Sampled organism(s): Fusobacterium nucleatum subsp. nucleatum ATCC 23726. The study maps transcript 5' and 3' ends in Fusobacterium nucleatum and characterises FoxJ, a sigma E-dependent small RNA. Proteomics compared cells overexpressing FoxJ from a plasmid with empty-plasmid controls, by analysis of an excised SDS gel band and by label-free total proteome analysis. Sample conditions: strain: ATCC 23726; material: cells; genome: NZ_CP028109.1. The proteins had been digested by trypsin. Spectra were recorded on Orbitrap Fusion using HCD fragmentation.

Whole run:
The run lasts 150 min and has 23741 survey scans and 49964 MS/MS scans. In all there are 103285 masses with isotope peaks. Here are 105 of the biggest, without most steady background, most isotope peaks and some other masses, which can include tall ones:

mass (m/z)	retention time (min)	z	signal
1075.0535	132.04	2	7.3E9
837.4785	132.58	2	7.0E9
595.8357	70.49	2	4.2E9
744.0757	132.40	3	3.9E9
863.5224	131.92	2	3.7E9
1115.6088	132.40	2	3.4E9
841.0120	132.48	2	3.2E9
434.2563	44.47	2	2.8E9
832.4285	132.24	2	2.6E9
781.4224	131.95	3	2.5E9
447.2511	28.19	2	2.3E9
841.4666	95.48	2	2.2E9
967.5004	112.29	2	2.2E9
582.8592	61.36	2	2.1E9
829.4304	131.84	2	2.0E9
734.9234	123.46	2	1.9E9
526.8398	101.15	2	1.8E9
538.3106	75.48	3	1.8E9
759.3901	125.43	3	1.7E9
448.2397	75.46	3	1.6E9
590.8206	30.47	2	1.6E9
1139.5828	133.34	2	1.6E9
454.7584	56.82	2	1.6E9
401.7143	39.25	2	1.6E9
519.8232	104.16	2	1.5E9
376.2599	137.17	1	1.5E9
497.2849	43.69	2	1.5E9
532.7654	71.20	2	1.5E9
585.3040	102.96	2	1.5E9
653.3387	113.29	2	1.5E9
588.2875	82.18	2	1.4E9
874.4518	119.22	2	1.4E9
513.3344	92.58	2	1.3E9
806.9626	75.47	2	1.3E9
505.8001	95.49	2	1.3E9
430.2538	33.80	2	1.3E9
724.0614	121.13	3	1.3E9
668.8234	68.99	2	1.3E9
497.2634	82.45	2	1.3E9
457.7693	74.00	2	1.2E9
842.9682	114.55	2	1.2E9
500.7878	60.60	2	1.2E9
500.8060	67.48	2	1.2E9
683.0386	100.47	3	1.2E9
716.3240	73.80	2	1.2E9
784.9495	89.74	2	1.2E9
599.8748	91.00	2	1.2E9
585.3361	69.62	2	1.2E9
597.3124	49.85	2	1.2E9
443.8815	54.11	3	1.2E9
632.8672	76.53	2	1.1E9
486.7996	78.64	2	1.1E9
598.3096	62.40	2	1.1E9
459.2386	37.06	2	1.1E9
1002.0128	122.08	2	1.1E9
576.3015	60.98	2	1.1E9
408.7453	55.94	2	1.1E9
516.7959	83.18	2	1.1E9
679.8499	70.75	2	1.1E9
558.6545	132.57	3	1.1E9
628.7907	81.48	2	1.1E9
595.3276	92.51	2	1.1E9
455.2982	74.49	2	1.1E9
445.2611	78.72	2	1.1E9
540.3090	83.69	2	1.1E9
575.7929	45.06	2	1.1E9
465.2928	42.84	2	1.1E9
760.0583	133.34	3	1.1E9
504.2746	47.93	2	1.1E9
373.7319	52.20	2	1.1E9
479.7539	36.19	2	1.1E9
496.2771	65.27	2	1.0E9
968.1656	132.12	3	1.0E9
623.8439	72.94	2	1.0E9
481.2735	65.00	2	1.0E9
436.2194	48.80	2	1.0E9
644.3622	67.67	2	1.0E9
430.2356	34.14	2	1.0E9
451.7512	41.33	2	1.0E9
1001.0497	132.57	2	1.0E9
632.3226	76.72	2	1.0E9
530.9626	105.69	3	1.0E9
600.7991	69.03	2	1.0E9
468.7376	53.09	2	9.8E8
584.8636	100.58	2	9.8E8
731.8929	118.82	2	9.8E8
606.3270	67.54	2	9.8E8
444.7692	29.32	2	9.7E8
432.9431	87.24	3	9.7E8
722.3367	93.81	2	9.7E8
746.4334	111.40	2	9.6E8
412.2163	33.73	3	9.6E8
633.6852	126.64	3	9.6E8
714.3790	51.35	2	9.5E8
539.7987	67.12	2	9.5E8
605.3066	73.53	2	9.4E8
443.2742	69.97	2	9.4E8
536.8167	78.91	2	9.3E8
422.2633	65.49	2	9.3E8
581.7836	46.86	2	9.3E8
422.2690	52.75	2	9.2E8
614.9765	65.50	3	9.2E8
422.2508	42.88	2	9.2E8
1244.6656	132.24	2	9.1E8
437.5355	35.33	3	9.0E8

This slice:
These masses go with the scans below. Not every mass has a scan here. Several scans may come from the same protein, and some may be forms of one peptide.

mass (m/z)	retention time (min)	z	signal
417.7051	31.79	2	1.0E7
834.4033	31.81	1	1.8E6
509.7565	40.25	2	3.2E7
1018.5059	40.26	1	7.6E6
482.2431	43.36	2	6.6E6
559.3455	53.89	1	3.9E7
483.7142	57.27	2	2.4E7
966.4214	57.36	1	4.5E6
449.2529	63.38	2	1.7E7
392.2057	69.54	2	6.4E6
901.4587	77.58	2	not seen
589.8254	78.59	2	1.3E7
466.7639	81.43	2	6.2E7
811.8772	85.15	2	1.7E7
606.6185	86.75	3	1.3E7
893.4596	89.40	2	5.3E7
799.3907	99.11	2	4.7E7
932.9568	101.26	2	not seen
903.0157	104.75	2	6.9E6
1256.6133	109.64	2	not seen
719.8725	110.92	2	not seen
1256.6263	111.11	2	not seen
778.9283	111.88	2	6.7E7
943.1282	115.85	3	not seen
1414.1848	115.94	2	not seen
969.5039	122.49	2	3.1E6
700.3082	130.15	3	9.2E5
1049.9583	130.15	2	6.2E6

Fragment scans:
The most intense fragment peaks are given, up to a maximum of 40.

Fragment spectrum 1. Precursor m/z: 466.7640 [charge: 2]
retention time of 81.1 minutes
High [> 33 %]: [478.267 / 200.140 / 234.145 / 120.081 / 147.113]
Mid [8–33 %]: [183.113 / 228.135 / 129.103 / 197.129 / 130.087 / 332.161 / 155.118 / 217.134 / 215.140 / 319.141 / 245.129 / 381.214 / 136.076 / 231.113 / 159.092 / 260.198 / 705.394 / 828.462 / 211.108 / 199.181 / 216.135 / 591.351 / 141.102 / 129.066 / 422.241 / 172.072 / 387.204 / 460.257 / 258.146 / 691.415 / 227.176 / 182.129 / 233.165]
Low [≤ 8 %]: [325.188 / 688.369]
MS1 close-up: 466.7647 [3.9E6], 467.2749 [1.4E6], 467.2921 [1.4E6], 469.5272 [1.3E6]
Sequence: NLNLPFSK (prob. 50%); else NINLPFSK (prob. 50%)
The sequence fits with Ile and with Leu.
Protein: Leucine--tRNA ligase (leuS, Q8RIQ3)
Peak labels, taking the likeliest candidate: 120.081 imm F | 129.103 y1-H2O | 130.087 y1-NH3 | 147.113 y1 | 200.140 a2 | 211.108 b2-NH3 | 216.135 y2-H2O | 217.134 internal PF-CO | 228.135 b2 | 234.145 y2 | 245.129 internal PF | 325.188 internal NLP | 332.161 internal PFS | 381.214 y3 | 460.257 y4-H2O | 478.267 y4 | 591.351 y5 | 688.369 y6-NH3 | 705.394 y6

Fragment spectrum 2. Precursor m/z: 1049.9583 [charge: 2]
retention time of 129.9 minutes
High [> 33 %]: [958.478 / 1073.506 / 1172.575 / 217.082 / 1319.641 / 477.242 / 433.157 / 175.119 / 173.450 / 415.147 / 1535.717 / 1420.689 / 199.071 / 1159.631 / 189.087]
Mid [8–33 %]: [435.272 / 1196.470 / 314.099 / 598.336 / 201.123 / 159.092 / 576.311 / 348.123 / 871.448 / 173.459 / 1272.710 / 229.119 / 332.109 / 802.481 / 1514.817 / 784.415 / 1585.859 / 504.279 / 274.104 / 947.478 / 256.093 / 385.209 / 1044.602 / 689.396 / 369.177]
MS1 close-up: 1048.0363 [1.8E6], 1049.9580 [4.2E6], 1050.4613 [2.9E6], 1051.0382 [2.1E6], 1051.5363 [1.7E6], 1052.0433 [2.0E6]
Sequence: DTDTMDTFVDSSWYFLR (prob. 99%)
Protein: Leucine--tRNA ligase (leuS, Q8RIQ3)
Peak labels: 159.092 imm W | 175.119 y1 | 189.087 a2 | 199.071 b2-H2O | 217.082 b2 | 314.099 b3-H2O | 332.109 b3 | 348.123 internal DTM | 415.147 b4-H2O | 433.157 b4 | 435.272 y3 | 598.336 y4 | 784.415 y5 | 871.448 y6 | 958.478 y7 | 1073.506 y8 | 1172.575 y9 | 1319.641 y10 | 1420.689 y11 | 1535.717 y12

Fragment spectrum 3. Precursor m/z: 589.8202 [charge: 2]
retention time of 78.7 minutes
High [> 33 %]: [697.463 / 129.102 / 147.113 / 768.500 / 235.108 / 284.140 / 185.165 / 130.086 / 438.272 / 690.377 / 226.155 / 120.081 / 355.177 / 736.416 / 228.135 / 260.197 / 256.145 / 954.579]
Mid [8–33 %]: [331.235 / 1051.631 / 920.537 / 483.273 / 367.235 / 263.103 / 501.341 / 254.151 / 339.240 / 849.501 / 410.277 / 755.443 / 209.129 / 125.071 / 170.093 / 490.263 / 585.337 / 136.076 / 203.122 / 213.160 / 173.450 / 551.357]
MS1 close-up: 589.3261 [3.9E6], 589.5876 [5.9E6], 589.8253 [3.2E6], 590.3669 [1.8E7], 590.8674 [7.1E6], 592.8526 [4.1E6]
Sequence: LVFEN[Deamidated]SELVK (prob. 30%); else LVFEN[Deamidated]SEIVK (prob. 30%)
The sequence fits with Ile and with Leu.
Protein: Leucine--tRNA ligase (leuS, Q8RIQ3), if the peptide is right
Peak labels, taking the likeliest candidate: 120.081 imm F | 129.102 y1-H2O | 130.086 y1-NH3 | 147.113 y1 | 185.165 a2 | 213.160 b2 | 690.377 y6

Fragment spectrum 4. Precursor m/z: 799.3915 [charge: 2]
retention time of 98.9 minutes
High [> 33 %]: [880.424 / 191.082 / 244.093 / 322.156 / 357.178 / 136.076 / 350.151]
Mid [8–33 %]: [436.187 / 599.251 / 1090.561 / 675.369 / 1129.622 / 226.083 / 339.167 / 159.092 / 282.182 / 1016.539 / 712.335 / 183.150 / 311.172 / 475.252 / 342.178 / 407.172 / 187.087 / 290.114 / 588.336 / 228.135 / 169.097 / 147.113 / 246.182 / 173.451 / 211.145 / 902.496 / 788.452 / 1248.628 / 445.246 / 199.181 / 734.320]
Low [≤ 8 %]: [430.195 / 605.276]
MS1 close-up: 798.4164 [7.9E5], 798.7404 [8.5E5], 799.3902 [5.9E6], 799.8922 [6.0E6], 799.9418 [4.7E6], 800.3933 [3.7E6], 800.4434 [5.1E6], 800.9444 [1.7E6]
Sequence: YWGTPIPALYC[Carbamidomethyl]EK (prob. 99%)
Protein: Leucine--tRNA ligase (leuS, Q8RIQ3)
Peak labels: 136.076 imm Y | 147.113 y1 | 159.092 imm W | 169.097 internal PA | 183.150 internal PI-CO | 211.145 internal PI | 282.182 internal IPA | 322.156 a2 | 350.151 b2 | 407.172 b3 | 436.187 y3 | 445.246 internal PALY | 599.251 y4 | 605.276 b5 | 712.335 y5 | 734.320 internal PALYC[Carbamidomethyl]E | 880.424 y7 | 1090.561 y9 | 1248.628 y11
Looks chimeric with: ENLILNNISLNDVK/2 at m/z 799.94, with 244.093 b2 | 246.182 y2 | 357.178 b3 | 475.252 y4 | 588.336 y5 | 675.369 y6 | 788.452 y7 | 902.496 y8 | 1016.539 y9 | 1129.622 y10

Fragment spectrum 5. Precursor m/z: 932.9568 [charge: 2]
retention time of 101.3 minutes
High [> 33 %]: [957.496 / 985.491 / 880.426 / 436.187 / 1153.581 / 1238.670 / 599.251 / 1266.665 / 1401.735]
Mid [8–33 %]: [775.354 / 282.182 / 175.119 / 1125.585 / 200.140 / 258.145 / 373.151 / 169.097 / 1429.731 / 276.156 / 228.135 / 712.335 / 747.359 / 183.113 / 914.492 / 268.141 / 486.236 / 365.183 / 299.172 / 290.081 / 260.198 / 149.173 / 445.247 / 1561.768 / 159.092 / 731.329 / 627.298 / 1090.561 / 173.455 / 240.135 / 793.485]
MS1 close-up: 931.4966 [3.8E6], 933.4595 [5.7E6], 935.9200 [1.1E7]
Compared with scan 4, this peptide measures about 267.13 Da heavier. Recurring here: that scan's y3, y4, y5, y7 and y9.
Sequence: [Gln->pyro-Glu]-QRYWGTPIPALYC[Carbamidomethyl]EK (prob. 99%)
Protein: Leucine--tRNA ligase (leuS, Q8RIQ3)
Peak labels: 159.092 imm W | 169.097 internal PA | 258.145 y2-H2O | 268.141 b2 | 276.156 y2 | 282.182 internal IPA | 290.081 internal C[Carbamidomethyl]E | 436.187 y3 | 445.247 internal PALY | 599.251 y4 | 712.335 y5 | 747.359 a6 | 775.354 b6 | 880.426 y7 | 957.496 a8 | 985.491 b8 | 1090.561 y9 | 1125.585 a10 | 1153.581 b10 | 1238.670 a11 | 1266.665 b11 | 1401.735 a12 | 1429.731 b12

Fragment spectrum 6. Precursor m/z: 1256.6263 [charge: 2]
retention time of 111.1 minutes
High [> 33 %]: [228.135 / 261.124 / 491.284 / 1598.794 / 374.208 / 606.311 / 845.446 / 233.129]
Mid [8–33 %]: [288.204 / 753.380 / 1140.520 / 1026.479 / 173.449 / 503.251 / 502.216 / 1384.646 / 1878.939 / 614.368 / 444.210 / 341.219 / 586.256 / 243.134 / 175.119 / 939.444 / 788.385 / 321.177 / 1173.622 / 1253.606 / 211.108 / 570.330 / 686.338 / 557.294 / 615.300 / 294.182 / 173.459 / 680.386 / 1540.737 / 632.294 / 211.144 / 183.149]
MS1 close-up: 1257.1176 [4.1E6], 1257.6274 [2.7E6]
Sequence: VQLPYIEEGVMINSGEFN[Deamidated]GLSSK (prob. 99%)
Protein: Leucine--tRNA ligase (leuS, Q8RIQ3)
Peak labels: 211.108 b2-NH3 | 228.135 b2 | 321.177 y3 | 341.219 b3 | 374.208 internal LPY | 491.284 y5 | 503.251 internal PYIE | 606.311 y6 | 632.294 internal PYIEE | 753.380 y7 | 939.444 y9 | 1026.479 y10 | 1140.520 y11 | 1253.606 y12 | 1384.646 y13 | 1540.737 y15

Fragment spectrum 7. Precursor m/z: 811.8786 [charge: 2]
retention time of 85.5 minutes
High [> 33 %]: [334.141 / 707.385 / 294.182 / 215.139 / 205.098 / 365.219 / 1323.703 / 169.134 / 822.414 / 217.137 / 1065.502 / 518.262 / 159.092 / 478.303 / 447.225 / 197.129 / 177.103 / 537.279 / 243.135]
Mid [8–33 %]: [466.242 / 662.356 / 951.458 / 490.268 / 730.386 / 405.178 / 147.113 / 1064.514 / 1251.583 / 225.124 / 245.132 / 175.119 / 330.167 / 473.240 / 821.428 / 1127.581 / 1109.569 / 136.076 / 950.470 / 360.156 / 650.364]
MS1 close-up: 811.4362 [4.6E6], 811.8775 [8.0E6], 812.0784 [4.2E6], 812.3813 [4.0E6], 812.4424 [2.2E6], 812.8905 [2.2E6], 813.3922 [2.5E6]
Sequence: ELEWNEN[Deamidated]GLAGAYR (prob. 85%); else ELEWN[Deamidated]ENGLAGAYR (prob. 10%)
The site of the modification is ambiguous.
Protein: Leucine--tRNA ligase (leuS, Q8RIQ3)
Peak labels, taking the likeliest candidate: 136.076 imm Y | 159.092 imm W | 175.119 y1 | 215.139 a2 | 225.124 b2-H2O | 243.135 b2 | 466.242 y4 | 537.279 y5 | 650.364 y6 | 707.385 y7 | 822.414 y8 | 951.458 y9 | 1065.502 y10 | 1251.583 y11

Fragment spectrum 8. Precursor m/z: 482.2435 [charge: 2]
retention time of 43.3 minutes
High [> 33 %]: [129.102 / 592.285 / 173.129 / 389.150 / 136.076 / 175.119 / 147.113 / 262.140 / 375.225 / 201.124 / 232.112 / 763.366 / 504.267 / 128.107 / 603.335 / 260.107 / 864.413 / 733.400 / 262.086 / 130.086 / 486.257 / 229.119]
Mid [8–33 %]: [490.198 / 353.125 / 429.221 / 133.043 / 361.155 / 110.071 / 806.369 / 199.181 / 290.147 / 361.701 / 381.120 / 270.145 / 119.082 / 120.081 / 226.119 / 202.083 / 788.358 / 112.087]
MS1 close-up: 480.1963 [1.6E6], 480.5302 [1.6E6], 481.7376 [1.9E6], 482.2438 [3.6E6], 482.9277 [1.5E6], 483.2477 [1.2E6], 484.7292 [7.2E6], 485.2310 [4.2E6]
Sequence: VTC[Carbamidomethyl]VEIDK (prob. 99%)
Protein: Ribosomal RNA small subunit methyltransferase A (ksgA, D5RFY6)
Peak labels: 129.102 y1-H2O | 130.086 y1-NH3 | 133.043 imm C(cam) | 147.113 y1 | 173.129 a2 | 201.124 b2 | 262.140 y2 | 361.155 b3 | 375.225 y3 | 389.150 internal C[Carbamidomethyl]VE | 486.257 y4-H2O | 490.198 internal TC[Carbamidomethyl]VE | 504.267 y4 | 603.335 y5 | 763.366 y6 | 864.413 y7

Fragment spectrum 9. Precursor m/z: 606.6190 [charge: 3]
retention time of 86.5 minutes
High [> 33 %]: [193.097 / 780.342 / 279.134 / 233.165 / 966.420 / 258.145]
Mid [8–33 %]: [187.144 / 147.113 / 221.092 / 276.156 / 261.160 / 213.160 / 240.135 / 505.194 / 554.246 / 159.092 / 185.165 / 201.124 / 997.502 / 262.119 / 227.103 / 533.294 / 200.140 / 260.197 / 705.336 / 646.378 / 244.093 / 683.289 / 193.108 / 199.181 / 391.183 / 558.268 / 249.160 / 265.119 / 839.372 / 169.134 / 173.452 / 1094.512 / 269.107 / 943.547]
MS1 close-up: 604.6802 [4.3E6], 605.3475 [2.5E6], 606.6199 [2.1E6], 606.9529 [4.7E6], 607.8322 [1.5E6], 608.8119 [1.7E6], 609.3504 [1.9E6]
Sequence: GYLFNEKWPEYDEK (prob. 99%)
Protein: Leucine--tRNA ligase (leuS, Q8RIQ3)
Peak labels: 147.113 y1 | 159.092 imm W | 193.097 a2 | 221.092 b2 | 227.103 internal PE | 233.165 internal LF-CO | 244.093 internal NE | 258.145 y2-H2O | 261.160 internal LF | 262.119 internal FN | 276.156 y2 | 391.183 y3 | 505.194 internal PEYD | 554.246 y4 | 558.268 internal NEKW | 683.289 y5 | 705.336 b11-H2O(2+) | 780.342 y6 | 966.420 y7 | 1094.512 y8

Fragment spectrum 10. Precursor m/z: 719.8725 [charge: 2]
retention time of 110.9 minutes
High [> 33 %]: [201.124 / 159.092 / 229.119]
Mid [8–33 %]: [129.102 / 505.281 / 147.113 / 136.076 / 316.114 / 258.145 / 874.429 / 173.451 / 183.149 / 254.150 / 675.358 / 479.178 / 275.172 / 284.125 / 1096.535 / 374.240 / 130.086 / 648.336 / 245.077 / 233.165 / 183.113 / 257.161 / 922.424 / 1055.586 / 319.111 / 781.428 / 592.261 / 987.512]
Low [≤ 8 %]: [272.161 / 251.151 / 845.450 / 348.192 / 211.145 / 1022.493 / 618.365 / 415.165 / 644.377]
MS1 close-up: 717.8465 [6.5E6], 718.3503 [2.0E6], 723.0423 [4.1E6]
Sequence: DLIDEAYIMVQK via the M+1 peak (prob. 99%)
Protein: Ribosomal RNA small subunit methyltransferase A (ksgA, D5RFY6)
Peak labels: 129.102 y1-H2O | 130.086 y1-NH3 | 136.076 imm Y | 147.113 y1 | 201.124 a2 | 229.119 b2 | 245.077 internal DE | 257.161 y2-H2O | 258.145 y2-NH3 | 275.172 y2 | 316.114 internal DEA | 348.192 internal AYI | 374.240 y3 | 479.178 internal DEAY | 505.281 y4 | 618.365 y5 | 781.428 y6 | 1096.535 y9

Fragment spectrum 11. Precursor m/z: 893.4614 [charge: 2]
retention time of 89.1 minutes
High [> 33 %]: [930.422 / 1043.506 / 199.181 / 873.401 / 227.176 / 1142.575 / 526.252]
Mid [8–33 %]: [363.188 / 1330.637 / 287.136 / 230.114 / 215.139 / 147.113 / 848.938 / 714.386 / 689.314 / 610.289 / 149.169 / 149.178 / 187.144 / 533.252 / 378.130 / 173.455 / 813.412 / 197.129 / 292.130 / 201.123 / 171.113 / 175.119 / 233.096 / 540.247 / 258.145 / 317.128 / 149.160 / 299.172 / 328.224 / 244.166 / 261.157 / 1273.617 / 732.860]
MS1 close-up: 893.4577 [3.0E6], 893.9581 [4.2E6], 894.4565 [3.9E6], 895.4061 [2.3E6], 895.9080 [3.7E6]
Sequence: LLTQGMVLGPSYYSEK (prob. 99%)
Protein: Leucine--tRNA ligase (leuS, Q8RIQ3)
Peak labels: 147.113 y1 | 171.113 internal LG | 187.144 internal LT-CO | 197.129 internal LT-H2O | 199.181 a2 | 215.139 internal LT | 227.176 b2 | 230.114 internal TQ | 258.145 y2-H2O | 287.136 internal TQG | 317.128 internal QGM | 328.224 b3 | 363.188 y3 | 526.252 y4 | 689.314 y5 | 873.401 y7 | 930.422 y8 | 1043.506 y9 | 1142.575 y10 | 1273.617 y11 | 1330.637 y12

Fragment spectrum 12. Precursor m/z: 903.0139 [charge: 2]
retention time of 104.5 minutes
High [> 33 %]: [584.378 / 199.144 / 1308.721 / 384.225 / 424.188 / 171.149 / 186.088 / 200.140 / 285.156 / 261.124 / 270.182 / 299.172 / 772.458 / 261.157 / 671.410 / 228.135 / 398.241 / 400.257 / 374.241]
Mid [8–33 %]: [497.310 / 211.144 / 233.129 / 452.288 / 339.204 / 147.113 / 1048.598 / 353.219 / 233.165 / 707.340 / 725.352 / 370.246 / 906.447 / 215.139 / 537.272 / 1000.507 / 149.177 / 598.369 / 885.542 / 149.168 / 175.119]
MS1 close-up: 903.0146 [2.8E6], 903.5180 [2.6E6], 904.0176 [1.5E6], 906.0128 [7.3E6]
Sequence: VVANIPYYITSPIINK (prob. 99%)
Protein: Ribosomal RNA small subunit methyltransferase A (ksgA, D5RFY6)
Peak labels: 147.113 y1 | 171.149 a2 | 186.088 internal AN | 199.144 b2 | 200.140 internal NI-CO | 211.144 internal IP | 215.139 internal IT | 228.135 internal NI | 233.129 internal PY-CO | 261.124 internal PY | 261.157 y2 | 270.182 b3 | 285.156 internal VAN | 299.172 internal ANI | 374.241 y3 | 384.225 b4 | 398.241 internal VANI | 424.188 internal PYY | 497.310 b5 | 537.272 internal IPYY | 584.378 y5 | 671.410 y6 | 725.352 internal PYYITS | 772.458 y7 | 885.542 y8 | 1048.598 y9 | 1308.721 y11

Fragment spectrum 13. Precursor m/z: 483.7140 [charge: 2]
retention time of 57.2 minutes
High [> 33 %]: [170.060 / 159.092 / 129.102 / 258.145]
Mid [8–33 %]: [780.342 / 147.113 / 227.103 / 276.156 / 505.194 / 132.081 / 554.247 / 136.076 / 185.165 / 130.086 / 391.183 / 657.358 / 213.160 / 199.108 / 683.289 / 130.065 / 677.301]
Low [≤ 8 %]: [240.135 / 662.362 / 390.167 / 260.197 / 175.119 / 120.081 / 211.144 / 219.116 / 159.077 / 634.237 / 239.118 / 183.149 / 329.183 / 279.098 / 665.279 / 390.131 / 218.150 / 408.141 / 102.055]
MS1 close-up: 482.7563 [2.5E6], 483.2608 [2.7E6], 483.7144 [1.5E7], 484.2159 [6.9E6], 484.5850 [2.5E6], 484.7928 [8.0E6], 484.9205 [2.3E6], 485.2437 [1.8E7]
Relative to scan 9, this peptide measures about 851.42 Da lighter. The peaks in common include scan 9's y1, y2, y3, y4, y5 and y6.
Sequence: WPEYDEK (prob. 99%)
Protein: Leucine--tRNA ligase (leuS, Q8RIQ3)
Peak labels: 102.055 imm E | 129.102 y1-H2O | 130.086 y1-NH3 | 136.076 imm Y | 147.113 y1 | 159.092 imm W | 199.108 internal PE-CO | 227.103 internal PE | 258.145 y2-H2O | 276.156 y2 | 279.098 internal YD | 390.131 internal EYD-H2O | 390.167 internal PEY | 391.183 y3 | 408.141 internal EYD | 505.194 internal PEYD | 554.247 y4 | 634.237 internal PEYDE | 665.279 y5-H2O | 683.289 y5 | 780.342 y6

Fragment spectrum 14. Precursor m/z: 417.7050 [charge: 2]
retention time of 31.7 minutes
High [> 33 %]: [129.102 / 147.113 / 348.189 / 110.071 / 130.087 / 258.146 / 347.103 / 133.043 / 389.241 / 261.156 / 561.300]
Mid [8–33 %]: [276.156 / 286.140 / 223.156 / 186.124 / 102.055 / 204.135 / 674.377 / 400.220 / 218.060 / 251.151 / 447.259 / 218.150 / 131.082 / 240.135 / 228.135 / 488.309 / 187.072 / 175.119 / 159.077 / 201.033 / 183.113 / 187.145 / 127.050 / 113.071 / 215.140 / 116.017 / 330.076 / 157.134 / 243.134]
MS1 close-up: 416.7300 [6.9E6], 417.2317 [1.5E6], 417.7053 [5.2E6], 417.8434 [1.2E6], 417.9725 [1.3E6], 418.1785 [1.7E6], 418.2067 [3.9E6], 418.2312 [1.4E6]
Sequence: C[Carbamidomethyl]GEVLEK (prob. 99%)
Protein: Leucine--tRNA ligase (leuS, Q8RIQ3)
Peak labels: 102.055 imm E | 129.102 y1-H2O | 130.087 y1-NH3 | 133.043 a1 | 147.113 y1 | 218.060 b2 | 258.146 y2-H2O | 276.156 y2 | 286.140 internal GEV | 347.103 b3 | 389.241 y3 | 488.309 y4 | 674.377 y6

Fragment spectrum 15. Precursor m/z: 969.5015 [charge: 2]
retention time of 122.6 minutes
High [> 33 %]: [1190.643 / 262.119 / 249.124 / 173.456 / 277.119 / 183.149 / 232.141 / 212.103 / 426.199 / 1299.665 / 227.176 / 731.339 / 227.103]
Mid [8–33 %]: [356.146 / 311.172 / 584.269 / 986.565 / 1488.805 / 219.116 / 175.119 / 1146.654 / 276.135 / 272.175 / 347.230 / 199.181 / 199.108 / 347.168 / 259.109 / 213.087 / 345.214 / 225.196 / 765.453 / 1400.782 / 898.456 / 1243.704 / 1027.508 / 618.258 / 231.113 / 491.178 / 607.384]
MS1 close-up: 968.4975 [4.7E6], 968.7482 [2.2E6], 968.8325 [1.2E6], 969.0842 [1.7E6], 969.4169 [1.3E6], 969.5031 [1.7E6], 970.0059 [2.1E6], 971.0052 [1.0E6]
Sequence: EFFNPIPNVDSAFISIK (prob. 90%)
Protein: Ribosomal RNA small subunit methyltransferase A (ksgA, D5RFY6)
Peak labels: 249.124 a2 | 259.109 b2-H2O | 277.119 b2 | 311.172 internal PNV | 347.230 y3 | 426.199 internal PNVD | 584.269 internal PNVDSA | 607.384 y5 | 618.258 b5-NH3 | 731.339 b6-NH3 | 765.453 y7 | 1190.643 y11 | 1400.782 y13

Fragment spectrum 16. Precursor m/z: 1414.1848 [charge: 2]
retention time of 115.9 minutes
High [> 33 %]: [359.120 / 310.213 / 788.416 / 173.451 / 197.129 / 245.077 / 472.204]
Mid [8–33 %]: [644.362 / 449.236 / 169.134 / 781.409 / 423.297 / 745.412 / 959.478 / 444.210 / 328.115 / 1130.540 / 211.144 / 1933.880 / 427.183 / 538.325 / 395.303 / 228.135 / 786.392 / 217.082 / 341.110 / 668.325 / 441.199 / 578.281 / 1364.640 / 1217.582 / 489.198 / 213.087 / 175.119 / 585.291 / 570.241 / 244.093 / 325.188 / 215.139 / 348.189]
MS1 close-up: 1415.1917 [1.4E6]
Sequence: DENLPVLLPDDIEFSGNGNPLETSNK (prob. 99%)
Protein: Leucine--tRNA ligase (leuS, Q8RIQ3)
Peak labels: 169.134 internal PV-CO | 197.129 internal PV | 211.144 internal LP | 213.087 internal PD | 217.082 a2 | 228.135 internal NL | 244.093 internal EN | 245.077 b2 | 310.213 internal LPV | 325.188 internal NLP | 328.115 internal PDD | 341.110 b3-H2O | 348.189 y3 | 359.120 b3 | 423.297 internal LPVL | 441.199 internal LPDD | 444.210 a4 | 449.236 y4 | 472.204 b4 | 570.241 internal PDDIE | 578.281 y5 | 668.325 b6 | 781.409 b7 | 788.416 y7 | 959.478 y9 | 1130.540 y11 | 1217.582 y12 | 1364.640 y13 | 1933.880 y18

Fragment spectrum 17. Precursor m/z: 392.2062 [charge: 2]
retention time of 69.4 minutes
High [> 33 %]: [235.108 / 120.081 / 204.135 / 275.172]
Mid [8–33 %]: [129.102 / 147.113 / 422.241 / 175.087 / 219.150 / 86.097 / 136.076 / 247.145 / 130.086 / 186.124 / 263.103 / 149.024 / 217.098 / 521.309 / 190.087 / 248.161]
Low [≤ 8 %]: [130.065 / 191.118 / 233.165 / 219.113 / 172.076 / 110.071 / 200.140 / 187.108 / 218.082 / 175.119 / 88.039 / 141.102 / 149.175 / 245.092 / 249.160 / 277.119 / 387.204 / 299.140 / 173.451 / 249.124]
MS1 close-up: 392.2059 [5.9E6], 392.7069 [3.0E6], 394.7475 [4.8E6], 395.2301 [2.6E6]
Sequence: DFVFAGK (prob. 90%)
Protein: Leucine--tRNA ligase (leuS, Q8RIQ3)
Peak labels: 88.039 a1 | 120.081 imm F | 129.102 y1-H2O | 130.086 y1-NH3 | 147.113 y1 | 186.124 y2-H2O | 187.108 y2-NH3 | 191.118 internal FA-CO | 204.135 y2 | 219.113 internal FA | 219.150 internal FV-CO | 235.108 a2 | 245.092 b2-H2O | 247.145 internal FV | 263.103 b2 | 275.172 y3 | 422.241 y4 | 521.309 y5

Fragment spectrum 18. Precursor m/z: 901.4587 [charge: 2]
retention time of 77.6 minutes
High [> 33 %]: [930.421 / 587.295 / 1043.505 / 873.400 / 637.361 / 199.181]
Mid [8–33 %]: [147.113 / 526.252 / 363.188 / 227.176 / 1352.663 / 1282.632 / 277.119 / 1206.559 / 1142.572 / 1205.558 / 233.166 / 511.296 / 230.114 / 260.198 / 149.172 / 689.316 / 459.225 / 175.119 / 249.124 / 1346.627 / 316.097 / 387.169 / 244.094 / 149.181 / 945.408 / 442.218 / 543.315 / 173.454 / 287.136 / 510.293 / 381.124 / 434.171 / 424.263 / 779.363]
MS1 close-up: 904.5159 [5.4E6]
Against scan 11, the neutral mass is about 15.99 Da heavier. Recurring here: scan 11's y1, y3, y4, y5, y7, y8, y9 and y10. Shifted by that mass: that scan's y12 to 1346.627.
Sequence: LLTQGM[Oxidation]VLGPSYYSEK (prob. 99%)
Protein: Leucine--tRNA ligase (leuS, Q8RIQ3)
Peak labels: 147.113 y1 | 199.181 a2 | 227.176 b2 | 230.114 internal TQ | 287.136 internal TQG | 363.188 y3 | 434.171 internal TQGM[Oxidation] | 526.252 y4 | 689.316 y5 | 779.363 y14-H2O(2+) | 873.400 y7 | 930.421 y8 | 1043.505 y9 | 1142.572 y10 | 1282.632 y12-CH4SO | 1346.627 y12

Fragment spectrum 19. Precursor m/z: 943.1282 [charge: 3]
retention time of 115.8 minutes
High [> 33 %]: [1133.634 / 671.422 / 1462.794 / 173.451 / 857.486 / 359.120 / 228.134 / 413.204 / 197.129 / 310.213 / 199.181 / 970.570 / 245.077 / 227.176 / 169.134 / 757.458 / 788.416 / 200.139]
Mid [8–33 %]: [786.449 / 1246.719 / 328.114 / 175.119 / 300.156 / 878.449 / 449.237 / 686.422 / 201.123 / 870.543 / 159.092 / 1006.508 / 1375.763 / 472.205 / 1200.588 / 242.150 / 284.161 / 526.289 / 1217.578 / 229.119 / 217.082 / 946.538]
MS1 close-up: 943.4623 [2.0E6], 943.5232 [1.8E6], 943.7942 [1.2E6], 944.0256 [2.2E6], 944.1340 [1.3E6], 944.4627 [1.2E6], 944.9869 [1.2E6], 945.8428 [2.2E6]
The same neutral mass as scan 16, at another charge and at about the same time. The peaks in common include scan 16's b2, b3, b4, y4, y7 and y12.
Sequence: DENLPVLLPDDIEFSGNGNPLETSNK (prob. 60%)
Protein: Leucine--tRNA ligase (leuS, Q8RIQ3), if the peptide is right
Peak labels: 217.082 a2 | 245.077 b2 | 359.120 b3 | 449.237 y4 | 472.205 b4 | 788.416 y7 | 1217.578 y12

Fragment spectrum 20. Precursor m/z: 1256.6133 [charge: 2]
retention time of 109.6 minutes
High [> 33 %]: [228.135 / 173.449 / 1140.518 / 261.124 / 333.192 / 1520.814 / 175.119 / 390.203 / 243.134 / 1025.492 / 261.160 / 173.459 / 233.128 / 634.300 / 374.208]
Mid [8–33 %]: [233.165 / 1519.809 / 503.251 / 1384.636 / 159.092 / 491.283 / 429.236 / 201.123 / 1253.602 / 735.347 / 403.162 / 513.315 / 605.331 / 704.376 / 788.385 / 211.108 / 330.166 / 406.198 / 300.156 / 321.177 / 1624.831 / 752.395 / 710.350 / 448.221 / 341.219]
The same precursor as scan 6. A modification may sit on another residue here, which would move the fragments between the two sites. Shared peaks include scan 6's b2, b3, y3, y5, y11, y12 and y13.
Sequence: VQLPYIEEGVMIN[Deamidated]SGEFNGLSSK (prob. 90%)
Protein: Leucine--tRNA ligase (leuS, Q8RIQ3)
Peak labels: 211.108 b2-NH3 | 228.135 b2 | 321.177 y3 | 341.219 b3 | 374.208 internal LPY | 406.198 internal YIE | 491.283 y5 | 503.251 internal PYIE | 605.331 y6 | 752.395 y7 | 1025.492 y10 | 1140.518 y11 | 1253.602 y12 | 1384.636 y13

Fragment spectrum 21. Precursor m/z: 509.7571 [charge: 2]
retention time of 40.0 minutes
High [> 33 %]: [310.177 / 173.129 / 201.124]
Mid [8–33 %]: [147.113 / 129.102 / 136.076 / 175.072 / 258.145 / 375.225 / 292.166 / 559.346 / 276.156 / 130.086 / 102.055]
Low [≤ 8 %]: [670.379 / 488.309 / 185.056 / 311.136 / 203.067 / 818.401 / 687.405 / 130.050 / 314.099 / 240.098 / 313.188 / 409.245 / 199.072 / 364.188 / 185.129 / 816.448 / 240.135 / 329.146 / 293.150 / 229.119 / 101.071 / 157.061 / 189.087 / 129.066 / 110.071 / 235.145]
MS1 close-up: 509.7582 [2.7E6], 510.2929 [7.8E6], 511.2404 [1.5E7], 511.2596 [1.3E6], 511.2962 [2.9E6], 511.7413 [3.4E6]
Sequence: DSEQALVEK (prob. 99%)
Protein: Leucine--tRNA ligase (leuS, Q8RIQ3)
Peak labels: 101.071 imm Q | 102.055 imm E | 129.102 y1-H2O | 130.086 y1-NH3 | 147.113 y1 | 175.072 a2 | 185.056 b2-H2O | 203.067 b2 | 258.145 y2-H2O | 276.156 y2 | 311.136 internal EQA-H2O | 313.188 internal QAL | 314.099 b3-H2O | 329.146 internal EQA | 375.225 y3 | 488.309 y4 | 559.346 y5 | 670.379 y6-NH3 | 687.405 y6 | 816.448 y7

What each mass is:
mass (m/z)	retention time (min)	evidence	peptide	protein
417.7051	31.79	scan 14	C[Carbamidomethyl]GEVLEK	leuS
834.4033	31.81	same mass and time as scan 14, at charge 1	C[Carbamidomethyl]GEVLEK	leuS
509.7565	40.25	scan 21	DSEQALVEK	leuS
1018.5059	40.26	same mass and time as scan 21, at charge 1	DSEQALVEK	leuS
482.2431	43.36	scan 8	VTC[Carbamidomethyl]VEIDK	ksgA
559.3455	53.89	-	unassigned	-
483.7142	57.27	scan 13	WPEYDEK	leuS
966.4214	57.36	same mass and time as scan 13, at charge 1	WPEYDEK	leuS
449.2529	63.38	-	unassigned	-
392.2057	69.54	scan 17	DFVFAGK	leuS
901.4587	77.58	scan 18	LLTQGM[Oxidation]VLGPSYYSEK	leuS
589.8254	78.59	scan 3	LVFEN[Deamidated]SELVK (only a guess)	leuS, if the peptide is right
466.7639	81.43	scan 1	NLNLPFSK (I or L uncertain)	leuS
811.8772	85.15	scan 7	ELEWNEN[Deamidated]GLAGAYR (site uncertain)	leuS
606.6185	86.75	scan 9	GYLFNEKWPEYDEK	leuS
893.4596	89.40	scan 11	LLTQGMVLGPSYYSEK	leuS
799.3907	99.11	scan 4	YWGTPIPALYC[Carbamidomethyl]EK	leuS
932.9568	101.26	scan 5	[Gln->pyro-Glu]-QRYWGTPIPALYC[Carbamidomethyl]EK	leuS
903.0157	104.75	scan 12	VVANIPYYITSPIINK	ksgA
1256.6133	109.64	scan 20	VQLPYIEEGVMIN[Deamidated]SGEFNGLSSK	leuS
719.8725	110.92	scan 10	DLIDEAYIMVQK via the M+1 peak	ksgA
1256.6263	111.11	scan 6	VQLPYIEEGVMINSGEFN[Deamidated]GLSSK	leuS
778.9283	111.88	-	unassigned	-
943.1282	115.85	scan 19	DENLPVLLPDDIEFSGNGNPLETSNK (uncertain)	leuS, if the peptide is right
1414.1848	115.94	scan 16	DENLPVLLPDDIEFSGNGNPLETSNK	leuS
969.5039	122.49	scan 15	EFFNPIPNVDSAFISIK	ksgA
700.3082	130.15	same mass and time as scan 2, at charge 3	DTDTMDTFVDSSWYFLR	leuS
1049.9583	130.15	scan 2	DTDTMDTFVDSSWYFLR	leuS

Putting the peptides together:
- Scans 1, 2, 4, 5, 6, 7, 9, 11, 13, 14, 16, 17, 18, 20 and 21: 13 peptides of Leucine--tRNA ligase (leuS, Q8RIQ3). These scans cover residues 347-353, 371-393, 425-472, 488-504, 510-517, 565-580, 647-660, 777-790 and 816-824 of its 859 residues. Scans 3 and 19 may belong here too.
- Scans 8, 10, 12 and 15: 4 peptides of Ribosomal RNA small subunit methyltransferase A (ksgA, D5RFY6). These scans cover residues 57-64, 102-117, 123-134 and 170-186 of its 264 residues.